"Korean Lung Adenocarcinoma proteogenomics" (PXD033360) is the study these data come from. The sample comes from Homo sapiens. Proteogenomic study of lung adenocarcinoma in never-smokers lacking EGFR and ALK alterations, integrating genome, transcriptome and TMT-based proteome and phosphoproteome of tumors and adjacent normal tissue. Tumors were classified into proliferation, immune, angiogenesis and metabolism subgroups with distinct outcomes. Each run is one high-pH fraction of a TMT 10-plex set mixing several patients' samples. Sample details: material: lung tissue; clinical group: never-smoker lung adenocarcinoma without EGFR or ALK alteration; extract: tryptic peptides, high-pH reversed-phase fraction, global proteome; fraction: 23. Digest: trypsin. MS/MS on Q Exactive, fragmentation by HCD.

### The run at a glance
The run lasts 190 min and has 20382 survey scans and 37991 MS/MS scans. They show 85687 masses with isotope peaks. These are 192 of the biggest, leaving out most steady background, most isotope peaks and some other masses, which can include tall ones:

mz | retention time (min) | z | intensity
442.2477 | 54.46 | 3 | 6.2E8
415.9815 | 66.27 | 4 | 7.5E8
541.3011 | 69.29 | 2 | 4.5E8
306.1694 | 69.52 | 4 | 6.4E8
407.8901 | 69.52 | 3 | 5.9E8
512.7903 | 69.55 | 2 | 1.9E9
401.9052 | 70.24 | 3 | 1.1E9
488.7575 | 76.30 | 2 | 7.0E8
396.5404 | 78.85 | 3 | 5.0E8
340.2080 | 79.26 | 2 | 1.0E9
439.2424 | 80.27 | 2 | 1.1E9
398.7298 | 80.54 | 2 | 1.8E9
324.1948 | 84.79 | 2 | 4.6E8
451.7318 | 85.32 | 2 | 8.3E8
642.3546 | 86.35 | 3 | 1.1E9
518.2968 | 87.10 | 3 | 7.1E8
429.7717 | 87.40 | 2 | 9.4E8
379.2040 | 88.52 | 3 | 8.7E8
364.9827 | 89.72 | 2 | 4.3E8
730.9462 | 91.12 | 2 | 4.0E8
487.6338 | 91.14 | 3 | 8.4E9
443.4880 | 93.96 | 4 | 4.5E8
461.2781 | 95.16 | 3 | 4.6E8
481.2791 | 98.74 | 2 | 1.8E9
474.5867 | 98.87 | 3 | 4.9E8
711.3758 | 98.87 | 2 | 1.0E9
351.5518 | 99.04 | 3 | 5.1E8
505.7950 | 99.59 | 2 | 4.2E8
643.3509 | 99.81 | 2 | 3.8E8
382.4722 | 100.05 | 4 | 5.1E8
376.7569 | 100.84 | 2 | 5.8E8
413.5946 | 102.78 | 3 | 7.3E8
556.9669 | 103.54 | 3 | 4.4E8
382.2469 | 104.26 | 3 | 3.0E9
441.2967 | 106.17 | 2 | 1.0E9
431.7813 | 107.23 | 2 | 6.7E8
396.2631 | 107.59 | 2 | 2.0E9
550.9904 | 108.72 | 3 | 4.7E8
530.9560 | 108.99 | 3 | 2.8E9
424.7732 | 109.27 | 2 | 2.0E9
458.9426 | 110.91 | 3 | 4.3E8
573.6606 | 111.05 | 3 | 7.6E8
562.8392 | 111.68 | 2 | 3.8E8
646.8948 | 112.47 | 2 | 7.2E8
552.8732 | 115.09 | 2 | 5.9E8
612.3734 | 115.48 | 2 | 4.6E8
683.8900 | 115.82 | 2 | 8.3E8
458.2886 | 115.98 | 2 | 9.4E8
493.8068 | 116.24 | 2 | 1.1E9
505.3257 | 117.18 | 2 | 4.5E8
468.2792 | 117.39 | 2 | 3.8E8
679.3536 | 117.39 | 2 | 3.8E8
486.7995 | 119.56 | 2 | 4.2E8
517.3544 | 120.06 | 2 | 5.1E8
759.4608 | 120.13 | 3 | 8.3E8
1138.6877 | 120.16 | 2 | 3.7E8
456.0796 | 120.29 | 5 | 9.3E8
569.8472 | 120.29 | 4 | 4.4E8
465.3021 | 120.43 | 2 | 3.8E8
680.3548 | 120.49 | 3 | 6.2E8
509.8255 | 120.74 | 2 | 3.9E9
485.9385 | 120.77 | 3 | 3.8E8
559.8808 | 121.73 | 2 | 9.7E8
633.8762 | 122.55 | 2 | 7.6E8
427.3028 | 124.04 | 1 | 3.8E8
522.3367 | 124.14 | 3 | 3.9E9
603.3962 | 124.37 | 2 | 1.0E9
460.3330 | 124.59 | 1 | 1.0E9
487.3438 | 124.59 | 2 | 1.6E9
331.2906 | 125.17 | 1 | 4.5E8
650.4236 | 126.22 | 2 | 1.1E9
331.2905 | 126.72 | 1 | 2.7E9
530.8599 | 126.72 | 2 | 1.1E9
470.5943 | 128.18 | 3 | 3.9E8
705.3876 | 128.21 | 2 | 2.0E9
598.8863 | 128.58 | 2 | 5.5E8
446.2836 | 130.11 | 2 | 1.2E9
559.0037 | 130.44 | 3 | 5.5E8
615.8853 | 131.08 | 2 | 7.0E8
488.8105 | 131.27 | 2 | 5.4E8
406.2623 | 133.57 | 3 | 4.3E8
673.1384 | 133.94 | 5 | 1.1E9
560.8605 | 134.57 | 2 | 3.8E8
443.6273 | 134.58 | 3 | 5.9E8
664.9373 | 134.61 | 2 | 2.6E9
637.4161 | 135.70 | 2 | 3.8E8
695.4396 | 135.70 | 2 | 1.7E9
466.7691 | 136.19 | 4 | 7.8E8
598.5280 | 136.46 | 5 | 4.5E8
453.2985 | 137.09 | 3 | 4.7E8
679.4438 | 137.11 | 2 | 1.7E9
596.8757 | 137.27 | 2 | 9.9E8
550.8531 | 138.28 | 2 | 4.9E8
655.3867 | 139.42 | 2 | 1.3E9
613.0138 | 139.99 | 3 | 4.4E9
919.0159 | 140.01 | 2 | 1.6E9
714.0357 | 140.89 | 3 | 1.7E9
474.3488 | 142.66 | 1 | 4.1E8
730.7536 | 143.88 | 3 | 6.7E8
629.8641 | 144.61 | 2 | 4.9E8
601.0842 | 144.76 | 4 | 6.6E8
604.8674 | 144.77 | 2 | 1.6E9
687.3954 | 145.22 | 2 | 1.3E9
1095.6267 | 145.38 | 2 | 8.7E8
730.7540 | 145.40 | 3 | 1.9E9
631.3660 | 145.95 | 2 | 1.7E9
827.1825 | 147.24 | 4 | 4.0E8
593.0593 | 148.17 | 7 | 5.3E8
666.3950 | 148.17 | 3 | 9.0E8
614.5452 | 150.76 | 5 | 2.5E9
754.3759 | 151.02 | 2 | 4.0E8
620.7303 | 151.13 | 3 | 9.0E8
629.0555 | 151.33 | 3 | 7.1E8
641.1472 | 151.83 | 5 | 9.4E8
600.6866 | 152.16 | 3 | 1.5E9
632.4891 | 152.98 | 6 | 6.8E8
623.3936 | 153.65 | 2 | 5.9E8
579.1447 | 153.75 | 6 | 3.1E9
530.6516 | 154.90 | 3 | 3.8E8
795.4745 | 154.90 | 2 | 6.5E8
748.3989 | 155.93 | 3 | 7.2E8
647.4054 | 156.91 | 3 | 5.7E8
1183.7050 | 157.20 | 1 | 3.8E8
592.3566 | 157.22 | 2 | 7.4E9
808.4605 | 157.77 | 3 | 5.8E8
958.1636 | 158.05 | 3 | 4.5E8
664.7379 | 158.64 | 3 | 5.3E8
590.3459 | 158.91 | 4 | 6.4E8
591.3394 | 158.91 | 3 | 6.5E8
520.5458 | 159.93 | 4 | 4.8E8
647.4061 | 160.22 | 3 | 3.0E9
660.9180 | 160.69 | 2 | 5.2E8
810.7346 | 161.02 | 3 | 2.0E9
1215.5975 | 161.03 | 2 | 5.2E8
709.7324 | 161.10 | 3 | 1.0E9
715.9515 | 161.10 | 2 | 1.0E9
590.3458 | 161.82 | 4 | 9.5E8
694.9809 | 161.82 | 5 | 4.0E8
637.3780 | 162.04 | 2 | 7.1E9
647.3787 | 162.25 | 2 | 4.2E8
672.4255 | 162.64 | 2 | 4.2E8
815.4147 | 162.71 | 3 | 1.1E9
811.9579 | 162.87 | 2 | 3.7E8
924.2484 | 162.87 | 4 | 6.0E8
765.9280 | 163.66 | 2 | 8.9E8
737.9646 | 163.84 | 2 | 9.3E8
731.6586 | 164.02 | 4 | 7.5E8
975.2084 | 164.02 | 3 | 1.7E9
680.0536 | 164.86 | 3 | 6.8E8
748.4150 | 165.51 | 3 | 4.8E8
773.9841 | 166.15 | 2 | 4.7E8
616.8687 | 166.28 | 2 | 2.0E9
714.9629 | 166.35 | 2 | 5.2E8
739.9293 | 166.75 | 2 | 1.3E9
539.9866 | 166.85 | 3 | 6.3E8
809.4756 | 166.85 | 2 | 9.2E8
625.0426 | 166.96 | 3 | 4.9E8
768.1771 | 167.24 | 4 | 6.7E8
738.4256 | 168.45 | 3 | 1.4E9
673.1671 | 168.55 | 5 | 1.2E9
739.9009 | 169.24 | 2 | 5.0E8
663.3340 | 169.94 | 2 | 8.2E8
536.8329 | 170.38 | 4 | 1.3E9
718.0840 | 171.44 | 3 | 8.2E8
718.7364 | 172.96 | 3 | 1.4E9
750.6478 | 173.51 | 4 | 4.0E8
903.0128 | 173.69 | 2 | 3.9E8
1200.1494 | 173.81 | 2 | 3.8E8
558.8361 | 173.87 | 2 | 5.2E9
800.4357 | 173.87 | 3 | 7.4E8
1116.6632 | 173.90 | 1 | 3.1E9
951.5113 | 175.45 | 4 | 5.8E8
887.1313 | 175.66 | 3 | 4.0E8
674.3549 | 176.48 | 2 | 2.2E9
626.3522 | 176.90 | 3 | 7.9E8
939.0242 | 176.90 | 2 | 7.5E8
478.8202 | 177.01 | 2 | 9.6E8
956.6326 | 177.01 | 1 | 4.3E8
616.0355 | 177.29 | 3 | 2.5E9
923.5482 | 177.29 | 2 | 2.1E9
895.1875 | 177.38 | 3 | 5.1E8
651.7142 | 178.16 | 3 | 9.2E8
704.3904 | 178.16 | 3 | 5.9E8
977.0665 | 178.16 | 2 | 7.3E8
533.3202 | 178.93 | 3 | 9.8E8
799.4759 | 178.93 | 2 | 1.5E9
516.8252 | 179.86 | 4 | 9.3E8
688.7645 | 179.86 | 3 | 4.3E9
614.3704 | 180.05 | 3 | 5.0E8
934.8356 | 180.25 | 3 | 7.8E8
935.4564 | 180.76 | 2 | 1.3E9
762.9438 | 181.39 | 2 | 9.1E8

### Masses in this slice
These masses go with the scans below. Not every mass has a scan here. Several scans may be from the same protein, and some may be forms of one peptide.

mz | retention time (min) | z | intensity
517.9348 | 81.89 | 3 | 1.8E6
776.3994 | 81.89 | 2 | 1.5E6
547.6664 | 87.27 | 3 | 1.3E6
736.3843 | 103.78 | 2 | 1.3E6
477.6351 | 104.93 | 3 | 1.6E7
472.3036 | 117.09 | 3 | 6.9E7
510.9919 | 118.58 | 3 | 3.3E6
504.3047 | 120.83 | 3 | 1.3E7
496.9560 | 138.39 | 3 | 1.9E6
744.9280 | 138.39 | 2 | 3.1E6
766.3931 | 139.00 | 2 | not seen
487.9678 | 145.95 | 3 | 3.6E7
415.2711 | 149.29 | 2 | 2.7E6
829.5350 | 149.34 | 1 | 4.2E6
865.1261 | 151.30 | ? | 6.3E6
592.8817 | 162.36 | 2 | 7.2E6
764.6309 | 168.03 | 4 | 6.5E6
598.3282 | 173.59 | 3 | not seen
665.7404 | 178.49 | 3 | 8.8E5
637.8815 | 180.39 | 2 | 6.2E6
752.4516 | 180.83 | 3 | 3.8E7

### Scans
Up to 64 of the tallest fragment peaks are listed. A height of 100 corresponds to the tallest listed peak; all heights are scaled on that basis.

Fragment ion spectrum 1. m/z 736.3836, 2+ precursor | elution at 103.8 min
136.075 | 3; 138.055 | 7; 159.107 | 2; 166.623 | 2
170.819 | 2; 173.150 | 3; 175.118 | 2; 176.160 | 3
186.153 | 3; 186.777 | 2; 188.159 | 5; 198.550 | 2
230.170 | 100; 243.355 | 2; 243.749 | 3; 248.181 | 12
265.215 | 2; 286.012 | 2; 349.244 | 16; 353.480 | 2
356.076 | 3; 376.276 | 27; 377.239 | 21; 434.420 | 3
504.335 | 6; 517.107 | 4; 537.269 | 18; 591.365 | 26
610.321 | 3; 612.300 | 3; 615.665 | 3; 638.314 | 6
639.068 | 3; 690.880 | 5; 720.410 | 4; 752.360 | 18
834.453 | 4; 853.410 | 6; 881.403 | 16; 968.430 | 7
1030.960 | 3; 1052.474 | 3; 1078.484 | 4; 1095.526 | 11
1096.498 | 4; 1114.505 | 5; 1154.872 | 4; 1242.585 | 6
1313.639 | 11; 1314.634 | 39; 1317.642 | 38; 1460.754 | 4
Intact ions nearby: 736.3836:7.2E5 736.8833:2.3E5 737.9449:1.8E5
Best hit: (+229.16)-FC(+57.02)TNESQK(+229.16) (99%)
Source protein: Phospholysine phosphohistidine inorganic pyrophosphate phosphatase (LHPP, Q9H008)
Fragment assignments: 230.17 [whole tag], 349.24 [a1+], 376.28 [y1+], 377.24 [b1+], 504.34 [y2+], 537.27 [b2+], 591.37 [y3+], 610.32 [a3+], 638.31 [b3+], 720.41 [y4+], 752.36 [b4+], 834.45 [y5+], 853.41 [a5+], 881.40 [b5+], 968.43 [b6+], 1078.48 [b7-H2O+], 1095.53 [y7+], 1096.50 [b7+]

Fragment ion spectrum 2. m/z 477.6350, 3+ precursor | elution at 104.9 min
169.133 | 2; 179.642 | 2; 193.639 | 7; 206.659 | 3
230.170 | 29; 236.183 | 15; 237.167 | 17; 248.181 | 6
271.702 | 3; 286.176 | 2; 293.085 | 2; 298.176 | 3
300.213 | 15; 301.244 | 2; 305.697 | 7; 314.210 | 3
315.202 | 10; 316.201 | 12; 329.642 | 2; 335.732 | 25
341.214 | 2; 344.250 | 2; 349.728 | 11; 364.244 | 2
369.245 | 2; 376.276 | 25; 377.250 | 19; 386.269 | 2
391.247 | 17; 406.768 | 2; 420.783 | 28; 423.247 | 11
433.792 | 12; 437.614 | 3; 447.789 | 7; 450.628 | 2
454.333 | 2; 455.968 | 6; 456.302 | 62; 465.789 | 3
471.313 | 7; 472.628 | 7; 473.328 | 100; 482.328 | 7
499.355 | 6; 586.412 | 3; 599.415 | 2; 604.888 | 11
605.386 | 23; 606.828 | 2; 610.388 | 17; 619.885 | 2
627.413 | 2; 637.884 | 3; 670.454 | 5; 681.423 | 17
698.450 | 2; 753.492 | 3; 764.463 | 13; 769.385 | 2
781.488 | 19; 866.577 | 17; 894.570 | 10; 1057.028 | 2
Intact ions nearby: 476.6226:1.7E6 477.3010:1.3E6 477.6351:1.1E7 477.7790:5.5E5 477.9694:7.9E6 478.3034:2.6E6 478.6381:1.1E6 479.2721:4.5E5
Best hit: (+229.16)-RIQAM(+15.99)IPK(+229.16) (99%)
Source protein: Pulmonary surfactant-associated protein B (SFTPB, P07988)
Fragment assignments: 193.64 [b1++], 230.17 [whole tag], 237.17 [y2++], 305.70 [b3-NH3++], 314.21 [b3++], 341.21 [b4-NH3++], 349.73 [b4++], 376.28 [y1+], 386.27 [b1+], 423.25 [b5++], 456.30 [y2-NH3+], 473.33 [y2+], 482.33 [b2-NH3+], 499.36 [b2+], 586.41 [y3+], 599.42 [a3+], 610.39 [b3-NH3+], 627.41 [b3+], 670.45 [a4+], 681.42 [b4-NH3+], 698.45 [b4+], 781.49 [b5-CH4SO+], 894.57 [b6-CH4SO+]

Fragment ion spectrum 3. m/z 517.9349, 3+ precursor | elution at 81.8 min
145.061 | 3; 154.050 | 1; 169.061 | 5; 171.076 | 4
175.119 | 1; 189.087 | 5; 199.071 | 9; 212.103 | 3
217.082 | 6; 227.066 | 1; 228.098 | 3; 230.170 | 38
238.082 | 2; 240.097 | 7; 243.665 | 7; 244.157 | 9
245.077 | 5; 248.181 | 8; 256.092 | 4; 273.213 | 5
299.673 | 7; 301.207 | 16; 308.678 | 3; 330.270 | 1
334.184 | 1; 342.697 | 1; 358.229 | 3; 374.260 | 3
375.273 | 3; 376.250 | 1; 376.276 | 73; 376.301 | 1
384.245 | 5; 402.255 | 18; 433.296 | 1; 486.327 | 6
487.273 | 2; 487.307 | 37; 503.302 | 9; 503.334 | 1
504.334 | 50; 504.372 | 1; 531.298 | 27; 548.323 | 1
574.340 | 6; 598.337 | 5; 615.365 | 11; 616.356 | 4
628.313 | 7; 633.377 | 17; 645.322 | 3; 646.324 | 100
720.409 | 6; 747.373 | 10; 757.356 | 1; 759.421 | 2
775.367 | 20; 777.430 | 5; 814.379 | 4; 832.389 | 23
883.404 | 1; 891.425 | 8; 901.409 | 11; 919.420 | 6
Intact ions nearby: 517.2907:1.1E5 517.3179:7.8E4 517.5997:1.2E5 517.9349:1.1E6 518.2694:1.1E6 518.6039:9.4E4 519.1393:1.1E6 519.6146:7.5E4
Best hit: (+229.16)-ATEDEGSEQK(+229.16) (99%)
Source protein: Antithrombin-III (SERPINC1, P01008)
Fragment assignments: 145.06 [int GS], 189.09 [int SE-CO], 199.07 [int SE-H2O], 217.08 [int SE], 227.07 [int ED-H2O], 230.17 [whole tag], 244.16 [y2-NH3++], 245.08 [int ED], 273.21 [a1+], 301.21 [b1+], 308.68 [y3-NH3++], 374.26 [a2+], 376.28 [y1+], 384.25 [b2-H2O+], 402.26 [b2+], 486.33 [y2-H2O+], 487.31 [y2-NH3+], 503.30 [a3+], 504.33 [y2+], 531.30 [b3+], 615.37 [y3-H2O+], 616.36 [y3-NH3+], 628.31 [b4-H2O+], 633.38 [y3+], 646.32 [b4+], 720.41 [y4+], 747.37 [a5+], 757.36 [b5-H2O+], 759.42 [y5-H2O+], 775.37 [b5+], 777.43 [y5+], 814.38 [b6-H2O+], 832.39 [b6+], 891.43 [a7+], 901.41 [b7-H2O+], 919.42 [b7+]

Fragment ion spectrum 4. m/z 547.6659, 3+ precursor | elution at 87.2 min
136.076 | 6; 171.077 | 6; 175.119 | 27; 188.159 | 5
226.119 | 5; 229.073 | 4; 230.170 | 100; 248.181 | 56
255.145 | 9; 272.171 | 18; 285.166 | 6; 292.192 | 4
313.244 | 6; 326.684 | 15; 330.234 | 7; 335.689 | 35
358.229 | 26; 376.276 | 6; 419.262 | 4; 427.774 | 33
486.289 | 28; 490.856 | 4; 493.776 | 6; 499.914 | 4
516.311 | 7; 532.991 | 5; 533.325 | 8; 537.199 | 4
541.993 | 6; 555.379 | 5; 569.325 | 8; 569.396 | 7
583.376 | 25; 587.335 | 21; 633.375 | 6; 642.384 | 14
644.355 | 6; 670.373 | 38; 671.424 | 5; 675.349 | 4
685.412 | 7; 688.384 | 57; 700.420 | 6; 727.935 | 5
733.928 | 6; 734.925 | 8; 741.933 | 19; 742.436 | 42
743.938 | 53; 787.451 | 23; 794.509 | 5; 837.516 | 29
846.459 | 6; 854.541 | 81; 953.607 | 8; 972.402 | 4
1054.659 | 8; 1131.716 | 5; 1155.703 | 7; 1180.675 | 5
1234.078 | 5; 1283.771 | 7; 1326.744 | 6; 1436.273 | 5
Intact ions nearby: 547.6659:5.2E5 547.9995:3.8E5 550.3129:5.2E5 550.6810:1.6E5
Best hit: (+229.16)-QQTTVPQK(+229.16)PR (99%)
Source protein: Polymerase delta-interacting protein 3 (POLDIP3, Q9BY77)
Fragment assignments: 175.12 [y1+], 226.12 [int PQ], 230.17 [whole tag], 255.15 [y2-NH3+], 272.17 [y2+], 330.23 [a1+], 358.23 [b1+], 419.26 [y5-NH3++], 427.77 [y5++], 486.29 [b2+], 541.99 [parent-NH3+++], 569.33 [b3-H2O+], 583.38 [int PQK(+229.16)], 587.34 [b3+], 633.38 [y9-H2O++], 642.38 [y9++], 670.37 [b4-H2O+], 685.41 [b8++], 688.38 [b4+], 787.45 [b5+], 837.52 [y5-NH3+], 854.54 [y5+], 953.61 [y6+], 1054.66 [y7+], 1155.70 [y8+], 1283.77 [y9+]

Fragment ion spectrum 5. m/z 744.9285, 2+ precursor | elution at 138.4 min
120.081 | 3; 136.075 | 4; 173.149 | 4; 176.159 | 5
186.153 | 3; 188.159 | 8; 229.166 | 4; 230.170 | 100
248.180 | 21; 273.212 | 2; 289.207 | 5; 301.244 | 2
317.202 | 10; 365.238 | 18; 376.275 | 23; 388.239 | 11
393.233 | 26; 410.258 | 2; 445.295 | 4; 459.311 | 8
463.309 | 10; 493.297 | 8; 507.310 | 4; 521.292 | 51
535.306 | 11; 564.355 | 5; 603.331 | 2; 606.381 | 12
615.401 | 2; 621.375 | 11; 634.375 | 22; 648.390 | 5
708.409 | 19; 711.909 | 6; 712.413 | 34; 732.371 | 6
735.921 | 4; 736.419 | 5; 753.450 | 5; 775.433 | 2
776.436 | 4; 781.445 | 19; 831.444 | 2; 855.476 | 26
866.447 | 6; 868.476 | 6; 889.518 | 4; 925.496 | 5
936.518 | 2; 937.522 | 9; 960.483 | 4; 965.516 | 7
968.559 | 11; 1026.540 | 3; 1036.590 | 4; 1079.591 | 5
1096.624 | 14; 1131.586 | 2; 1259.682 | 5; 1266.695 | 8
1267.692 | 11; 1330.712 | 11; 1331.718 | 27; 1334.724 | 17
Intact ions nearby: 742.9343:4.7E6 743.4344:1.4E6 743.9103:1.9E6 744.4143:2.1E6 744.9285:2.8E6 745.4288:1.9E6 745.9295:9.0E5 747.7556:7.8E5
Best hit: (+229.16)-YQIFSGTSK(+229.16) (99%)
Source protein: N-myc-interactor (NMI, Q13287)
Fragment assignments: 120.08 [immonium F], 136.08 [immonium Y], 230.17 [whole tag], 365.24 [a1+], 376.28 [y1+], 393.23 [b1+], 445.30 [y2-H2O+], 463.31 [y2+], 493.30 [a2+], 521.29 [b2+], 564.36 [y3+], 606.38 [a3+], 621.38 [y4+], 634.38 [b3+], 708.41 [y5+], 735.92 [parent-H2O++], 736.42 [parent-NH3++], 753.45 [a4+], 781.45 [b4+], 855.48 [y6+], 868.48 [b5+], 925.50 [b6+], 968.56 [y7+], 1026.54 [b7+], 1079.59 [y8-NH3+], 1096.62 [y8+]

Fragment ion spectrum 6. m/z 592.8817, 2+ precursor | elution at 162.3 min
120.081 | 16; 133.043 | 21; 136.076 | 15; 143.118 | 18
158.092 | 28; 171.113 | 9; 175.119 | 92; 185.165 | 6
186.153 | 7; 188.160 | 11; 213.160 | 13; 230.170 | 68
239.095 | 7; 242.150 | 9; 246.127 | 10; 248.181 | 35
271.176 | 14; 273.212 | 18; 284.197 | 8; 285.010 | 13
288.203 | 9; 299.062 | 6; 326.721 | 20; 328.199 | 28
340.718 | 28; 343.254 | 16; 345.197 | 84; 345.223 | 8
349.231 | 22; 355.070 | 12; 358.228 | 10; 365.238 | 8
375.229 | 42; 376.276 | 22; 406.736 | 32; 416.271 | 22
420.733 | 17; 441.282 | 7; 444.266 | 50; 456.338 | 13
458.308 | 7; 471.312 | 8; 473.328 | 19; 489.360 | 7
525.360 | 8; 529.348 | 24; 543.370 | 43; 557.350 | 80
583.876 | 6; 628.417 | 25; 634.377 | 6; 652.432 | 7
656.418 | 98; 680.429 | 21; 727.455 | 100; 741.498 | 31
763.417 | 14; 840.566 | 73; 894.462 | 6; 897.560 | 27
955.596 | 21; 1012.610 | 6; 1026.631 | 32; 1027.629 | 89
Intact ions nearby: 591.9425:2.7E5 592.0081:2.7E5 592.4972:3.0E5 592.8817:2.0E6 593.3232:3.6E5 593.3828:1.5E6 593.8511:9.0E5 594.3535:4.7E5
Best hit: (+229.16)-DVLVAIGLR (99%)
Source protein: Hyaluronan and proteoglycan link protein 3 (HAPLN3, Q96S86)
Fragment assignments: 143.12 [int VA-CO], 158.09 [y1-NH3+], 171.11 [int VA], 175.12 [y1+], 185.17 [int VL-CO], 213.16 [int VL], 230.17 [whole tag], 242.15 [int AIG], 271.18 [y2-NH3+], 284.20 [int LVA], 288.20 [y2+], 328.20 [y3-NH3+], 345.20 [b1+], 345.22 [y3+], 416.27 [a2+], 441.28 [y4-NH3+], 444.27 [b2+], 458.31 [y4+], 529.35 [y5+], 557.35 [b3+], 583.88 [parent-H2O++], 628.42 [y6+], 656.42 [b4+], 727.46 [b5+], 741.50 [y7+], 840.57 [y8+], 897.56 [b7+]

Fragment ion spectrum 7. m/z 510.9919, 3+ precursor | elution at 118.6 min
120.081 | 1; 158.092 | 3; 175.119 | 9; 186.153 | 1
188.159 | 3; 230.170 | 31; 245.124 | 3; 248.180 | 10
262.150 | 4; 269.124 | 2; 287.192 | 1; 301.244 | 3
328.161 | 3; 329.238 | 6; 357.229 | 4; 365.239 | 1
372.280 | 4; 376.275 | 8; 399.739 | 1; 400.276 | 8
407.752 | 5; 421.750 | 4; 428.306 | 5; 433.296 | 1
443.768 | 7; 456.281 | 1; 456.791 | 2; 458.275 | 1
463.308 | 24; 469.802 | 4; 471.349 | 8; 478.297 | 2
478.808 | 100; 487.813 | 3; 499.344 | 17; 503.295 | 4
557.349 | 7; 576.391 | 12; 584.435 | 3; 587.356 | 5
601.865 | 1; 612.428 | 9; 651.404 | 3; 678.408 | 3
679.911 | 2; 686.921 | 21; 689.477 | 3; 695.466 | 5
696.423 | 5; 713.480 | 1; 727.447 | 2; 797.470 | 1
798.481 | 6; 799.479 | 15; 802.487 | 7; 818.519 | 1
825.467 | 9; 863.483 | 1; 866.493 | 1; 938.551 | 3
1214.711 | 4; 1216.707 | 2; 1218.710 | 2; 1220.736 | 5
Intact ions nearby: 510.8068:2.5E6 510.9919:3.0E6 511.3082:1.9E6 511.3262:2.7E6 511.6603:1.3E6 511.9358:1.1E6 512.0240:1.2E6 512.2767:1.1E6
Best hit: (+229.16)-VVERELISK(+229.16) (99%)
Source protein: Cullin-3 (CUL3, Q13618)
Fragment assignments: 230.17 [whole tag], 301.24 [a1+], 329.24 [b1+], 357.23 [b4++], 376.28 [y1+], 421.75 [b5++], 428.31 [b2+], 463.31 [y2+], 478.30 [b6++], 478.81 [y6-H2O++], 487.81 [y6++], 557.35 [b3+], 576.39 [y3+], 601.87 [y8++], 689.48 [y4+], 696.42 [b4-NH3+], 818.52 [y5+], 825.47 [b5-NH3+], 938.55 [b6-NH3+]

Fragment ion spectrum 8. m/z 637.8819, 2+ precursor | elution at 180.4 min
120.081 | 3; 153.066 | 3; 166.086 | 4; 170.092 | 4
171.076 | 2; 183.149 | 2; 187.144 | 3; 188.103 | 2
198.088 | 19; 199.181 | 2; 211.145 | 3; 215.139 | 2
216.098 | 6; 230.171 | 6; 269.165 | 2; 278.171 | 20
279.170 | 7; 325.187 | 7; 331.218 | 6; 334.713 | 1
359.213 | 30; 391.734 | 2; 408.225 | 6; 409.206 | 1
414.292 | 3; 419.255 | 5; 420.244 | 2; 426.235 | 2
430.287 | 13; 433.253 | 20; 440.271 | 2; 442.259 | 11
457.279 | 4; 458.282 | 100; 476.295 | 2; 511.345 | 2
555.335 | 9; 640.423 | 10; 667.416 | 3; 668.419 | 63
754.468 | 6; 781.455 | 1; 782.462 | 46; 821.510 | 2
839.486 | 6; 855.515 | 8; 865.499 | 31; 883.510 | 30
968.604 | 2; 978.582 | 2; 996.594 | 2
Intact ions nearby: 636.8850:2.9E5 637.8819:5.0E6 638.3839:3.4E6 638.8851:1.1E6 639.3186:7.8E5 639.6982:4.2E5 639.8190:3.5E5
Best hit: (+229.16)-EVPLNTIIF (99%)
Source protein: Antithrombin-III (SERPINC1, P01008)
Fragment assignments: 120.08 [immonium F], 166.09 [y1+], 183.15 [int PL-CO], 187.14 [int TI-CO], 188.10 [int NT-CO], 198.09 [int NT-H2O], 211.15 [int PL], 215.14 [int TI], 216.10 [int NT], 230.17 [whole tag], 279.17 [y2+], 325.19 [int PLN], 331.22 [a1+], 359.21 [b1+], 426.24 [int PLNT], 430.29 [a2+], 440.27 [b2-H2O+], 458.28 [b2+], 555.34 [b3+], 640.42 [a4+], 668.42 [b4+], 754.47 [a5+], 782.46 [b5+], 855.52 [a6+], 865.50 [b6-H2O+], 883.51 [b6+], 968.60 [a7+], 978.58 [b7-H2O+], 996.59 [b7+]

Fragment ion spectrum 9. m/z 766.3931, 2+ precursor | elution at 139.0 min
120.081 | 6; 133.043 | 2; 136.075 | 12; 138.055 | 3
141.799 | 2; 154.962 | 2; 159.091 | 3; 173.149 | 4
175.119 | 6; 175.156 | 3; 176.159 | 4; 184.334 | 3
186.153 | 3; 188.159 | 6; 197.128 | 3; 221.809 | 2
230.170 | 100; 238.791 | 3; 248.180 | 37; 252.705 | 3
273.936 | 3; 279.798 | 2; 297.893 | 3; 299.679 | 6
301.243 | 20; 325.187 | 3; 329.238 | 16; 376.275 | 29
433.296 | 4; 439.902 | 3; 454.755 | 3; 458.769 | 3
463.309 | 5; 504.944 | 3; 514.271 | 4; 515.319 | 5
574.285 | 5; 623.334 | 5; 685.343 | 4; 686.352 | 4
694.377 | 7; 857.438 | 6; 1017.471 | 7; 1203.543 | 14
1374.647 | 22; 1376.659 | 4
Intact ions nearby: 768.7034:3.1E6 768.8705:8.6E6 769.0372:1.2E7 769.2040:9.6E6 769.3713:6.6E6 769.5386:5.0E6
Best hit: (+229.16)-VWC(+57.02)YAC(+57.02)SK(+229.16) (99%)
Source protein: Ubiquitin carboxyl-terminal hydrolase 33 (USP33, Q8TEY7)
Fragment assignments: 133.04 [immonium C(cam)], 136.08 [immonium Y], 159.09 [immonium W], 230.17 [whole tag], 301.24 [a1+], 329.24 [b1+], 376.28 [y1+], 463.31 [y2+], 515.32 [b2+], 623.33 [y3+], 694.38 [y4+], 857.44 [y5+], 1017.47 [y6+], 1203.54 [y7+]

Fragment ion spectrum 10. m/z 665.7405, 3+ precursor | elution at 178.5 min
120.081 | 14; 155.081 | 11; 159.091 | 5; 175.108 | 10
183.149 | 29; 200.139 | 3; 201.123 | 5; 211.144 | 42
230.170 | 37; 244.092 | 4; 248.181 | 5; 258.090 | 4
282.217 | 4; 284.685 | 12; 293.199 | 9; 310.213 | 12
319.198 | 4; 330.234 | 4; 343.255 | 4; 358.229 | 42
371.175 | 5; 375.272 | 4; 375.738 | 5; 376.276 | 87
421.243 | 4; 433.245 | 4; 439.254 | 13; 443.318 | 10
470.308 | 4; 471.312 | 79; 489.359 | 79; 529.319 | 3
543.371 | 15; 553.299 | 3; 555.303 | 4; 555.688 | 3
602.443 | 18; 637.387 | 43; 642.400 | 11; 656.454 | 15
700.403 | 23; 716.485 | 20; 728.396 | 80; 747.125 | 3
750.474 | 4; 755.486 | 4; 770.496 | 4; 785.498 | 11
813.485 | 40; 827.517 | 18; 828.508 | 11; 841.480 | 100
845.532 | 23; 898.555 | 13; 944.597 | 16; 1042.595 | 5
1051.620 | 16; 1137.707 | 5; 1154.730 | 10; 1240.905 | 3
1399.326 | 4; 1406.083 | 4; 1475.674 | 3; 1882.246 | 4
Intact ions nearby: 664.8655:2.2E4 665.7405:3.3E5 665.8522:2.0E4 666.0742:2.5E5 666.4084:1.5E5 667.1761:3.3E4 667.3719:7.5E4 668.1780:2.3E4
Best hit: (+229.16)-QLPC(+57.02)IPLVENLLK(+229.16) (99%)
Source protein: Calmodulin-regulated spectrin-associated protein 2 (CAMSAP2, Q08AD1)
Fragment assignments: 183.15 [int LP-CO], 211.14 [int LP], 230.17 [whole tag], 244.09 [int EN], 258.09 [int PC(+57.02)], 310.21 [int PLV], 330.23 [a1+], 358.23 [b1+], 371.18 [int LPC(+57.02)], 376.28 [y1+], 439.25 [int PLVE], 443.32 [a2+], 471.31 [b2+], 489.36 [y2+], 553.30 [int PLVEN], 602.44 [y3+], 700.40 [a4+], 716.49 [y4+], 728.40 [b4+], 813.49 [a5+], 827.52 [y5-H2O+], 828.51 [y5-NH3+], 841.48 [b5+], 845.53 [y5+], 944.60 [y6+], 1051.62 [b7+], 1137.71 [y8-NH3+], 1154.73 [y8+]

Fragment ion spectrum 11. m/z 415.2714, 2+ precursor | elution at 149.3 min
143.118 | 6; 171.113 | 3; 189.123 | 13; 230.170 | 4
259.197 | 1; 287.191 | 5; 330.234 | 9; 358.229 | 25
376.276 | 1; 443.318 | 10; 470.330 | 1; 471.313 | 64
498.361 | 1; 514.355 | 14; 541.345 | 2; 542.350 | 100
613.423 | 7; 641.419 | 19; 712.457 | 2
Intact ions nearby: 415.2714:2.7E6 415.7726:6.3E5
Best hit: (+229.16)-GALAVAV (99%)
Source protein: Pulmonary surfactant-associated protein B (SFTPB, P07988) (or a close relative)
Fragment assignments: 171.11 [y2-H2O+], 189.12 [y2+], 230.17 [whole tag], 259.20 [a1+], 287.19 [b1+], 330.23 [a2+], 358.23 [b2+], 443.32 [a3+], 471.31 [b3+], 514.36 [a4+], 542.35 [b4+], 613.42 [a5+], 641.42 [b5+], 712.46 [b6+]

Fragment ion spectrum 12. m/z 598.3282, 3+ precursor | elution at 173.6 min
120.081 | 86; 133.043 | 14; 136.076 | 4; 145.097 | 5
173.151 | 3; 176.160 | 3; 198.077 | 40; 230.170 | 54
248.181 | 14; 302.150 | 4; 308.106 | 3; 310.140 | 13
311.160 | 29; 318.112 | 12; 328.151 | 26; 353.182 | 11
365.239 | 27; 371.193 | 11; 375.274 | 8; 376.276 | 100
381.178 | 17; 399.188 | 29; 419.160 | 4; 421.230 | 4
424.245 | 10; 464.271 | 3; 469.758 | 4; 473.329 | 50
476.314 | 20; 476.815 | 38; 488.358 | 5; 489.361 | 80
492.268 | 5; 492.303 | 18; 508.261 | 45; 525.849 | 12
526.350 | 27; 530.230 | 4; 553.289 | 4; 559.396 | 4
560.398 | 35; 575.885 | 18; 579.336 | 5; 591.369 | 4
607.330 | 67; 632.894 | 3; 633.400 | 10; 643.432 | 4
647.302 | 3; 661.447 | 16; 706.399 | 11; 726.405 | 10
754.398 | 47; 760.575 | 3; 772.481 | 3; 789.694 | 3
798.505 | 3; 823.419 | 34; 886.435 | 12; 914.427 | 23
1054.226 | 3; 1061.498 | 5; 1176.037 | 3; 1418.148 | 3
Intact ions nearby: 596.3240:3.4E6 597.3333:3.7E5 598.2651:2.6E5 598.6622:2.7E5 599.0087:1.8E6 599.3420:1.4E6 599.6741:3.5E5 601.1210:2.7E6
Best hit: (+229.16)-YDVFC(+57.02)FATALK(+229.16) (99%)
Source protein: Hyaluronan and proteoglycan link protein 3 (HAPLN3, Q96S86)
Fragment assignments: 120.08 [immonium F], 133.04 [immonium C(cam)], 136.08 [immonium Y], 230.17 [whole tag], 308.11 [int FC(+57.02)], 365.24 [a1+], 376.28 [y1+], 489.36 [y2+], 508.26 [b2+], 560.40 [y3+], 579.34 [a3+], 607.33 [b3+], 643.43 [y4-H2O+], 661.45 [y4+], 726.41 [a4+], 754.40 [b4+], 886.44 [a5+], 914.43 [b5+], 1061.50 [b6+]

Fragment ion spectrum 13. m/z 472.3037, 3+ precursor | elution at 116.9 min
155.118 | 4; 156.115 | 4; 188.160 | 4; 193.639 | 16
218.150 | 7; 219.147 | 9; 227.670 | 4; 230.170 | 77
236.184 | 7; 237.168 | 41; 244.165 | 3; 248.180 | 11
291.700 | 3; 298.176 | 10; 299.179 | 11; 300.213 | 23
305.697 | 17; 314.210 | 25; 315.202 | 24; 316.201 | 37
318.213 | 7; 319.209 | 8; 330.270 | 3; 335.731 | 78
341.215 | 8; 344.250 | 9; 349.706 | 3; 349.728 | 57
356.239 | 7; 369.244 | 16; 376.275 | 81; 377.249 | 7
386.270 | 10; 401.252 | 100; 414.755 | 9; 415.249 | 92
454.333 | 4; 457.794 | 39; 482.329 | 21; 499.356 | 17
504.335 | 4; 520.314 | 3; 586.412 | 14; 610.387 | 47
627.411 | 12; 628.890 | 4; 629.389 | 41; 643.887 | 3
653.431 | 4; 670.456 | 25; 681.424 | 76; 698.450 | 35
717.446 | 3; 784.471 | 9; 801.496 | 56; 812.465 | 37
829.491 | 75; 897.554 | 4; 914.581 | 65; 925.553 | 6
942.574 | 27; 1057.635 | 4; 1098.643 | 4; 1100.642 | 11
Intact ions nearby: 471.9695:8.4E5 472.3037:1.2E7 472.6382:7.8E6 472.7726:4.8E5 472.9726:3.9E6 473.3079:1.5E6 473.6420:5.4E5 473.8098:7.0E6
Compared with scan 2, the neutral mass is about 15.99 Da lighter. Shared peaks include that scan's b2+, b3+, b3++, b4+, b4++, y1+, y2++ and y3+. Shifted by that mass, divided by the ion's charge: scan 2's b5++ to 415.25.
Best hit: (+229.16)-RIQAMIPK(+229.16) (99%)
Source protein: Pulmonary surfactant-associated protein B (SFTPB, P07988)
Fragment assignments: 193.64 [b1++], 230.17 [whole tag], 237.17 [y2++], 305.70 [b3-NH3++], 314.21 [b3++], 341.22 [b4-NH3++], 349.73 [b4++], 376.28 [y1+], 386.27 [b1+], 415.25 [b5++], 482.33 [b2-NH3+], 499.36 [b2+], 520.31 [b7++], 586.41 [y3+], 610.39 [b3-NH3+], 627.41 [b3+], 670.46 [a4+], 681.42 [b4-NH3+], 698.45 [b4+], 717.45 [y4+], 801.50 [a5+], 812.47 [b5-NH3+], 829.49 [b5+], 914.58 [a6+], 925.55 [b6-NH3+], 942.57 [b6+]

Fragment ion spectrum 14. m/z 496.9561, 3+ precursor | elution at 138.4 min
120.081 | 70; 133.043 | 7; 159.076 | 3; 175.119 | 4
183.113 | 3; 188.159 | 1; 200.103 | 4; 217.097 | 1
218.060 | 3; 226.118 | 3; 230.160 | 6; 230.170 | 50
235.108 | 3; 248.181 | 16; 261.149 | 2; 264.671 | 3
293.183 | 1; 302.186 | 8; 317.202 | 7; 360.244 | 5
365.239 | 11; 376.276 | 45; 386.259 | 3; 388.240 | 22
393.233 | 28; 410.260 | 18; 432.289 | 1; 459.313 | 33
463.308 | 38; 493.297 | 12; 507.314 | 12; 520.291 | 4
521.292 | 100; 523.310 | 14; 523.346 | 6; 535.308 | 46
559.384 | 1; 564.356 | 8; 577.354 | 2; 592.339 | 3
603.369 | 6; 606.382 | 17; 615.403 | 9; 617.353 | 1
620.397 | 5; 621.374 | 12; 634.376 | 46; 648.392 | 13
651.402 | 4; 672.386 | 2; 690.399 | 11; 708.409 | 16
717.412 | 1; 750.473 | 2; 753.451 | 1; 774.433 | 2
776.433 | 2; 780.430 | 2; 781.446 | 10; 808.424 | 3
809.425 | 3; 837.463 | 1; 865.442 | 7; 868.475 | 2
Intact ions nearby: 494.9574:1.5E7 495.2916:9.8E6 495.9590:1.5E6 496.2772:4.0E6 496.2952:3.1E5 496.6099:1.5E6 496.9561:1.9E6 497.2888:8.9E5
Same neutral mass as scan 5, at another charge and at about the same time. Shared peaks include scan 5's b3+, b4+, b5+, y1+, y2+, y3+, y4+ and y5+.
Best hit: (+229.16)-YQIFSGTSK(+229.16) (90%)
Source protein: N-myc-interactor (NMI, Q13287)
Fragment assignments: 120.08 [immonium F], 159.08 [int GT], 217.10 [int FS-H2O], 230.17 [whole tag], 235.11 [int FS], 302.19 [y4-H2O++], 365.24 [a1+], 376.28 [y1+], 393.23 [b1+], 463.31 [y2+], 493.30 [a2+], 521.29 [b2+], 564.36 [y3+], 603.37 [y4-H2O+], 606.38 [a3+], 617.35 [b3-NH3+], 621.37 [y4+], 634.38 [b3+], 690.40 [y5-H2O+], 708.41 [y5+], 753.45 [a4+], 781.45 [b4+], 837.46 [y6-H2O+], 868.48 [b5+]

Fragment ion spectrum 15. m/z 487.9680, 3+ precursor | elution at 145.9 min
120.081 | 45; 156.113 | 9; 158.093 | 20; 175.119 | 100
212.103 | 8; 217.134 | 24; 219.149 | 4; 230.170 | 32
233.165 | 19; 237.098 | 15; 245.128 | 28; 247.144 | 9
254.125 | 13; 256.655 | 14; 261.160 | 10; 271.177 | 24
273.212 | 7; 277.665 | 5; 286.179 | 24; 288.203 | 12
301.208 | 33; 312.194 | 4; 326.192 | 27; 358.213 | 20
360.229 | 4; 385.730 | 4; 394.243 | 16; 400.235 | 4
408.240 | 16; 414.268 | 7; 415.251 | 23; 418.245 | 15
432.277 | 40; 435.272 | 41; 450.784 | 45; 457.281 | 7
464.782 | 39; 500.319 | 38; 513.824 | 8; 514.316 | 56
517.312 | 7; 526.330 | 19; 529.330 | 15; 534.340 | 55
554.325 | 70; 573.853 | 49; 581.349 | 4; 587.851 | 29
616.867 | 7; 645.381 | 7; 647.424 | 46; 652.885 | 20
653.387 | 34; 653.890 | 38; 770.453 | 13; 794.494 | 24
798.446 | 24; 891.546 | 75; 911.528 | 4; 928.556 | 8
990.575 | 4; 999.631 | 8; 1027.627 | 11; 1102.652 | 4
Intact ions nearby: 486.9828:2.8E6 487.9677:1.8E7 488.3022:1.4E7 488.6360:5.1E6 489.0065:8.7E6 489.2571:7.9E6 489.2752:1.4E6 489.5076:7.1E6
Best hit: (+229.16)-ANRPFLVFIR (99%)
Source protein: Antithrombin-III (SERPINC1, P01008)
Fragment assignments: 120.08 [immonium F], 158.09 [y1-NH3+], 175.12 [y1+], 217.13 [int PF-CO], 219.15 [int VF-CO], 230.17 [whole tag], 233.17 [int FL-CO], 245.13 [int PF], 247.14 [int VF], 261.16 [int FL], 271.18 [y2-NH3+], 273.21 [a1+], 277.67 [b3-NH3++], 286.18 [b3++], 288.20 [y2+], 301.21 [b1+], 326.19 [b4-NH3++], 358.21 [int PFL], 360.23 [int FLV], 408.24 [b5++], 415.25 [b2+], 418.25 [y3-NH3+], 435.27 [y3+], 457.28 [int PFLV], 464.78 [b6++], 514.32 [b7++], 517.31 [y4-NH3+], 534.34 [y4+], 554.33 [b3-NH3+], 581.35 [y9++], 587.85 [b8++], 647.42 [y5+], 794.49 [y6+], 798.45 [b5-NH3+], 891.55 [y7+], 911.53 [b6-NH3+], 928.56 [b6+], 999.63 [a7+], 1027.63 [b7+]

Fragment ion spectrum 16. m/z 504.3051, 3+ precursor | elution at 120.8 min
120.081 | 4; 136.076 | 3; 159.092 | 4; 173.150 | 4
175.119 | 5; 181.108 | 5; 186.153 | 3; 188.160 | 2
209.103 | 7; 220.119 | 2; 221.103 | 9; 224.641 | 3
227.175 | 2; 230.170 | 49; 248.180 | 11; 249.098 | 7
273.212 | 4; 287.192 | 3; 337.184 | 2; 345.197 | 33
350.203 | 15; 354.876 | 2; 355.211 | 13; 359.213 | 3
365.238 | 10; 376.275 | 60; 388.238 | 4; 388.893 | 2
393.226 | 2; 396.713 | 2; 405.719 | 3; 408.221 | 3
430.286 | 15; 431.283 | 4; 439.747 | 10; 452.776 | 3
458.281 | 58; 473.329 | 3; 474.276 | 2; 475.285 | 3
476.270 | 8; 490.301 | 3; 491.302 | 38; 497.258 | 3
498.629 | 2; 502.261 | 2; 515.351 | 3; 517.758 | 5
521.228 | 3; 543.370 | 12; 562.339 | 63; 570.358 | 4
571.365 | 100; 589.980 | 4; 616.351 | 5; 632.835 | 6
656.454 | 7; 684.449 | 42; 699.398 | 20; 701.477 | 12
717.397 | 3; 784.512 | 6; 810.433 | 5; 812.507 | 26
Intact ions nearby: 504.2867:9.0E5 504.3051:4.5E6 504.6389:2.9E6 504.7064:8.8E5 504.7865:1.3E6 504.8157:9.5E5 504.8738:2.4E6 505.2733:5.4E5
Best hit: (+229.16)-DLLLQHADK(+229.16) (99%)
Source protein: Phospholysine phosphohistidine inorganic pyrophosphate phosphatase (LHPP, Q9H008)
Fragment assignments: 181.11 [int HA-CO], 209.10 [int HA], 227.18 [int LL], 230.17 [whole tag], 345.20 [b1+], 350.20 [y4++], 376.28 [y1+], 405.72 [y5-NH3++], 430.29 [a2+], 458.28 [b2+], 474.28 [y2-NH3+], 475.29 [b6++], 491.30 [y2+], 498.63 [parent-NH3+++], 543.37 [a3+], 562.34 [y3+], 571.37 [b3+], 656.45 [a4+], 684.45 [b4+], 699.40 [y4+], 784.51 [a5+], 810.43 [y5-NH3+], 812.51 [b5+]

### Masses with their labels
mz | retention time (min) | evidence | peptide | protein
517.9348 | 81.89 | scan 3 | (+229.16)-ATEDEGSEQK(+229.16) | SERPINC1
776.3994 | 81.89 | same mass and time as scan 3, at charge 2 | (+229.16)-ATEDEGSEQK(+229.16) | SERPINC1
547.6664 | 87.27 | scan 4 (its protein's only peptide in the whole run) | (+229.16)-QQTTVPQK(+229.16)PR | POLDIP3 (rests on one peptide)
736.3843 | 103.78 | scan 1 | (+229.16)-FC(+57.02)TNESQK(+229.16) | LHPP
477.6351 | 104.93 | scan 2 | (+229.16)-RIQAM(+15.99)IPK(+229.16) | SFTPB
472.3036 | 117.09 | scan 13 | (+229.16)-RIQAMIPK(+229.16) | SFTPB
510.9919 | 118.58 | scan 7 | (+229.16)-VVERELISK(+229.16) | CUL3
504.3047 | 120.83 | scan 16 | (+229.16)-DLLLQHADK(+229.16) | LHPP
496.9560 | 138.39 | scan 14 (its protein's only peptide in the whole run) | (+229.16)-YQIFSGTSK(+229.16) | NMI (rests on one peptide)
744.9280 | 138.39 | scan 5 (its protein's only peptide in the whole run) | (+229.16)-YQIFSGTSK(+229.16) | NMI (rests on one peptide)
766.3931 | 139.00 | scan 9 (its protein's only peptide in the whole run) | (+229.16)-VWC(+57.02)YAC(+57.02)SK(+229.16) | USP33 (rests on one peptide)
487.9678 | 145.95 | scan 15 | (+229.16)-ANRPFLVFIR | SERPINC1
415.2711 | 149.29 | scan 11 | (+229.16)-GALAVAV | SFTPB (or a close relative)
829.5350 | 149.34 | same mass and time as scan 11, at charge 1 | (+229.16)-GALAVAV | SFTPB (or a close relative)
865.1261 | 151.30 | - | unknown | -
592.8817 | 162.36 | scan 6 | (+229.16)-DVLVAIGLR | HAPLN3
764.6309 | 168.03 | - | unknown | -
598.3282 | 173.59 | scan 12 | (+229.16)-YDVFC(+57.02)FATALK(+229.16) | HAPLN3
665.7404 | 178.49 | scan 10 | (+229.16)-QLPC(+57.02)IPLVENLLK(+229.16) | CAMSAP2
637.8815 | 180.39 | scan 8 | (+229.16)-EVPLNTIIF | SERPINC1
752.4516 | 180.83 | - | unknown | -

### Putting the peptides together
- Scans 1 and 16: 2 peptides of Phospholysine phosphohistidine inorganic pyrophosphate phosphatase (LHPP, Q9H008). These scans cover residues 52-59 and 262-270 of its 270 residues.
- Scans 2, 11 and 13: 2 peptides of Pulmonary surfactant-associated protein B (SFTPB, P07988). These scans cover residues 217-231 of its 381 residues. 1 of the peptides could also come from a close relative.
- Scans 3, 8 and 15: 3 peptides of Antithrombin-III (SERPINC1, P01008). These scans cover residues 62-71 and 436-454 of its 464 residues.
- Scans 6 and 12: 2 peptides of Hyaluronan and proteoglycan link protein 3 (HAPLN3, Q96S86). These scans cover residues 100-108 and 255-265 of its 360 residues.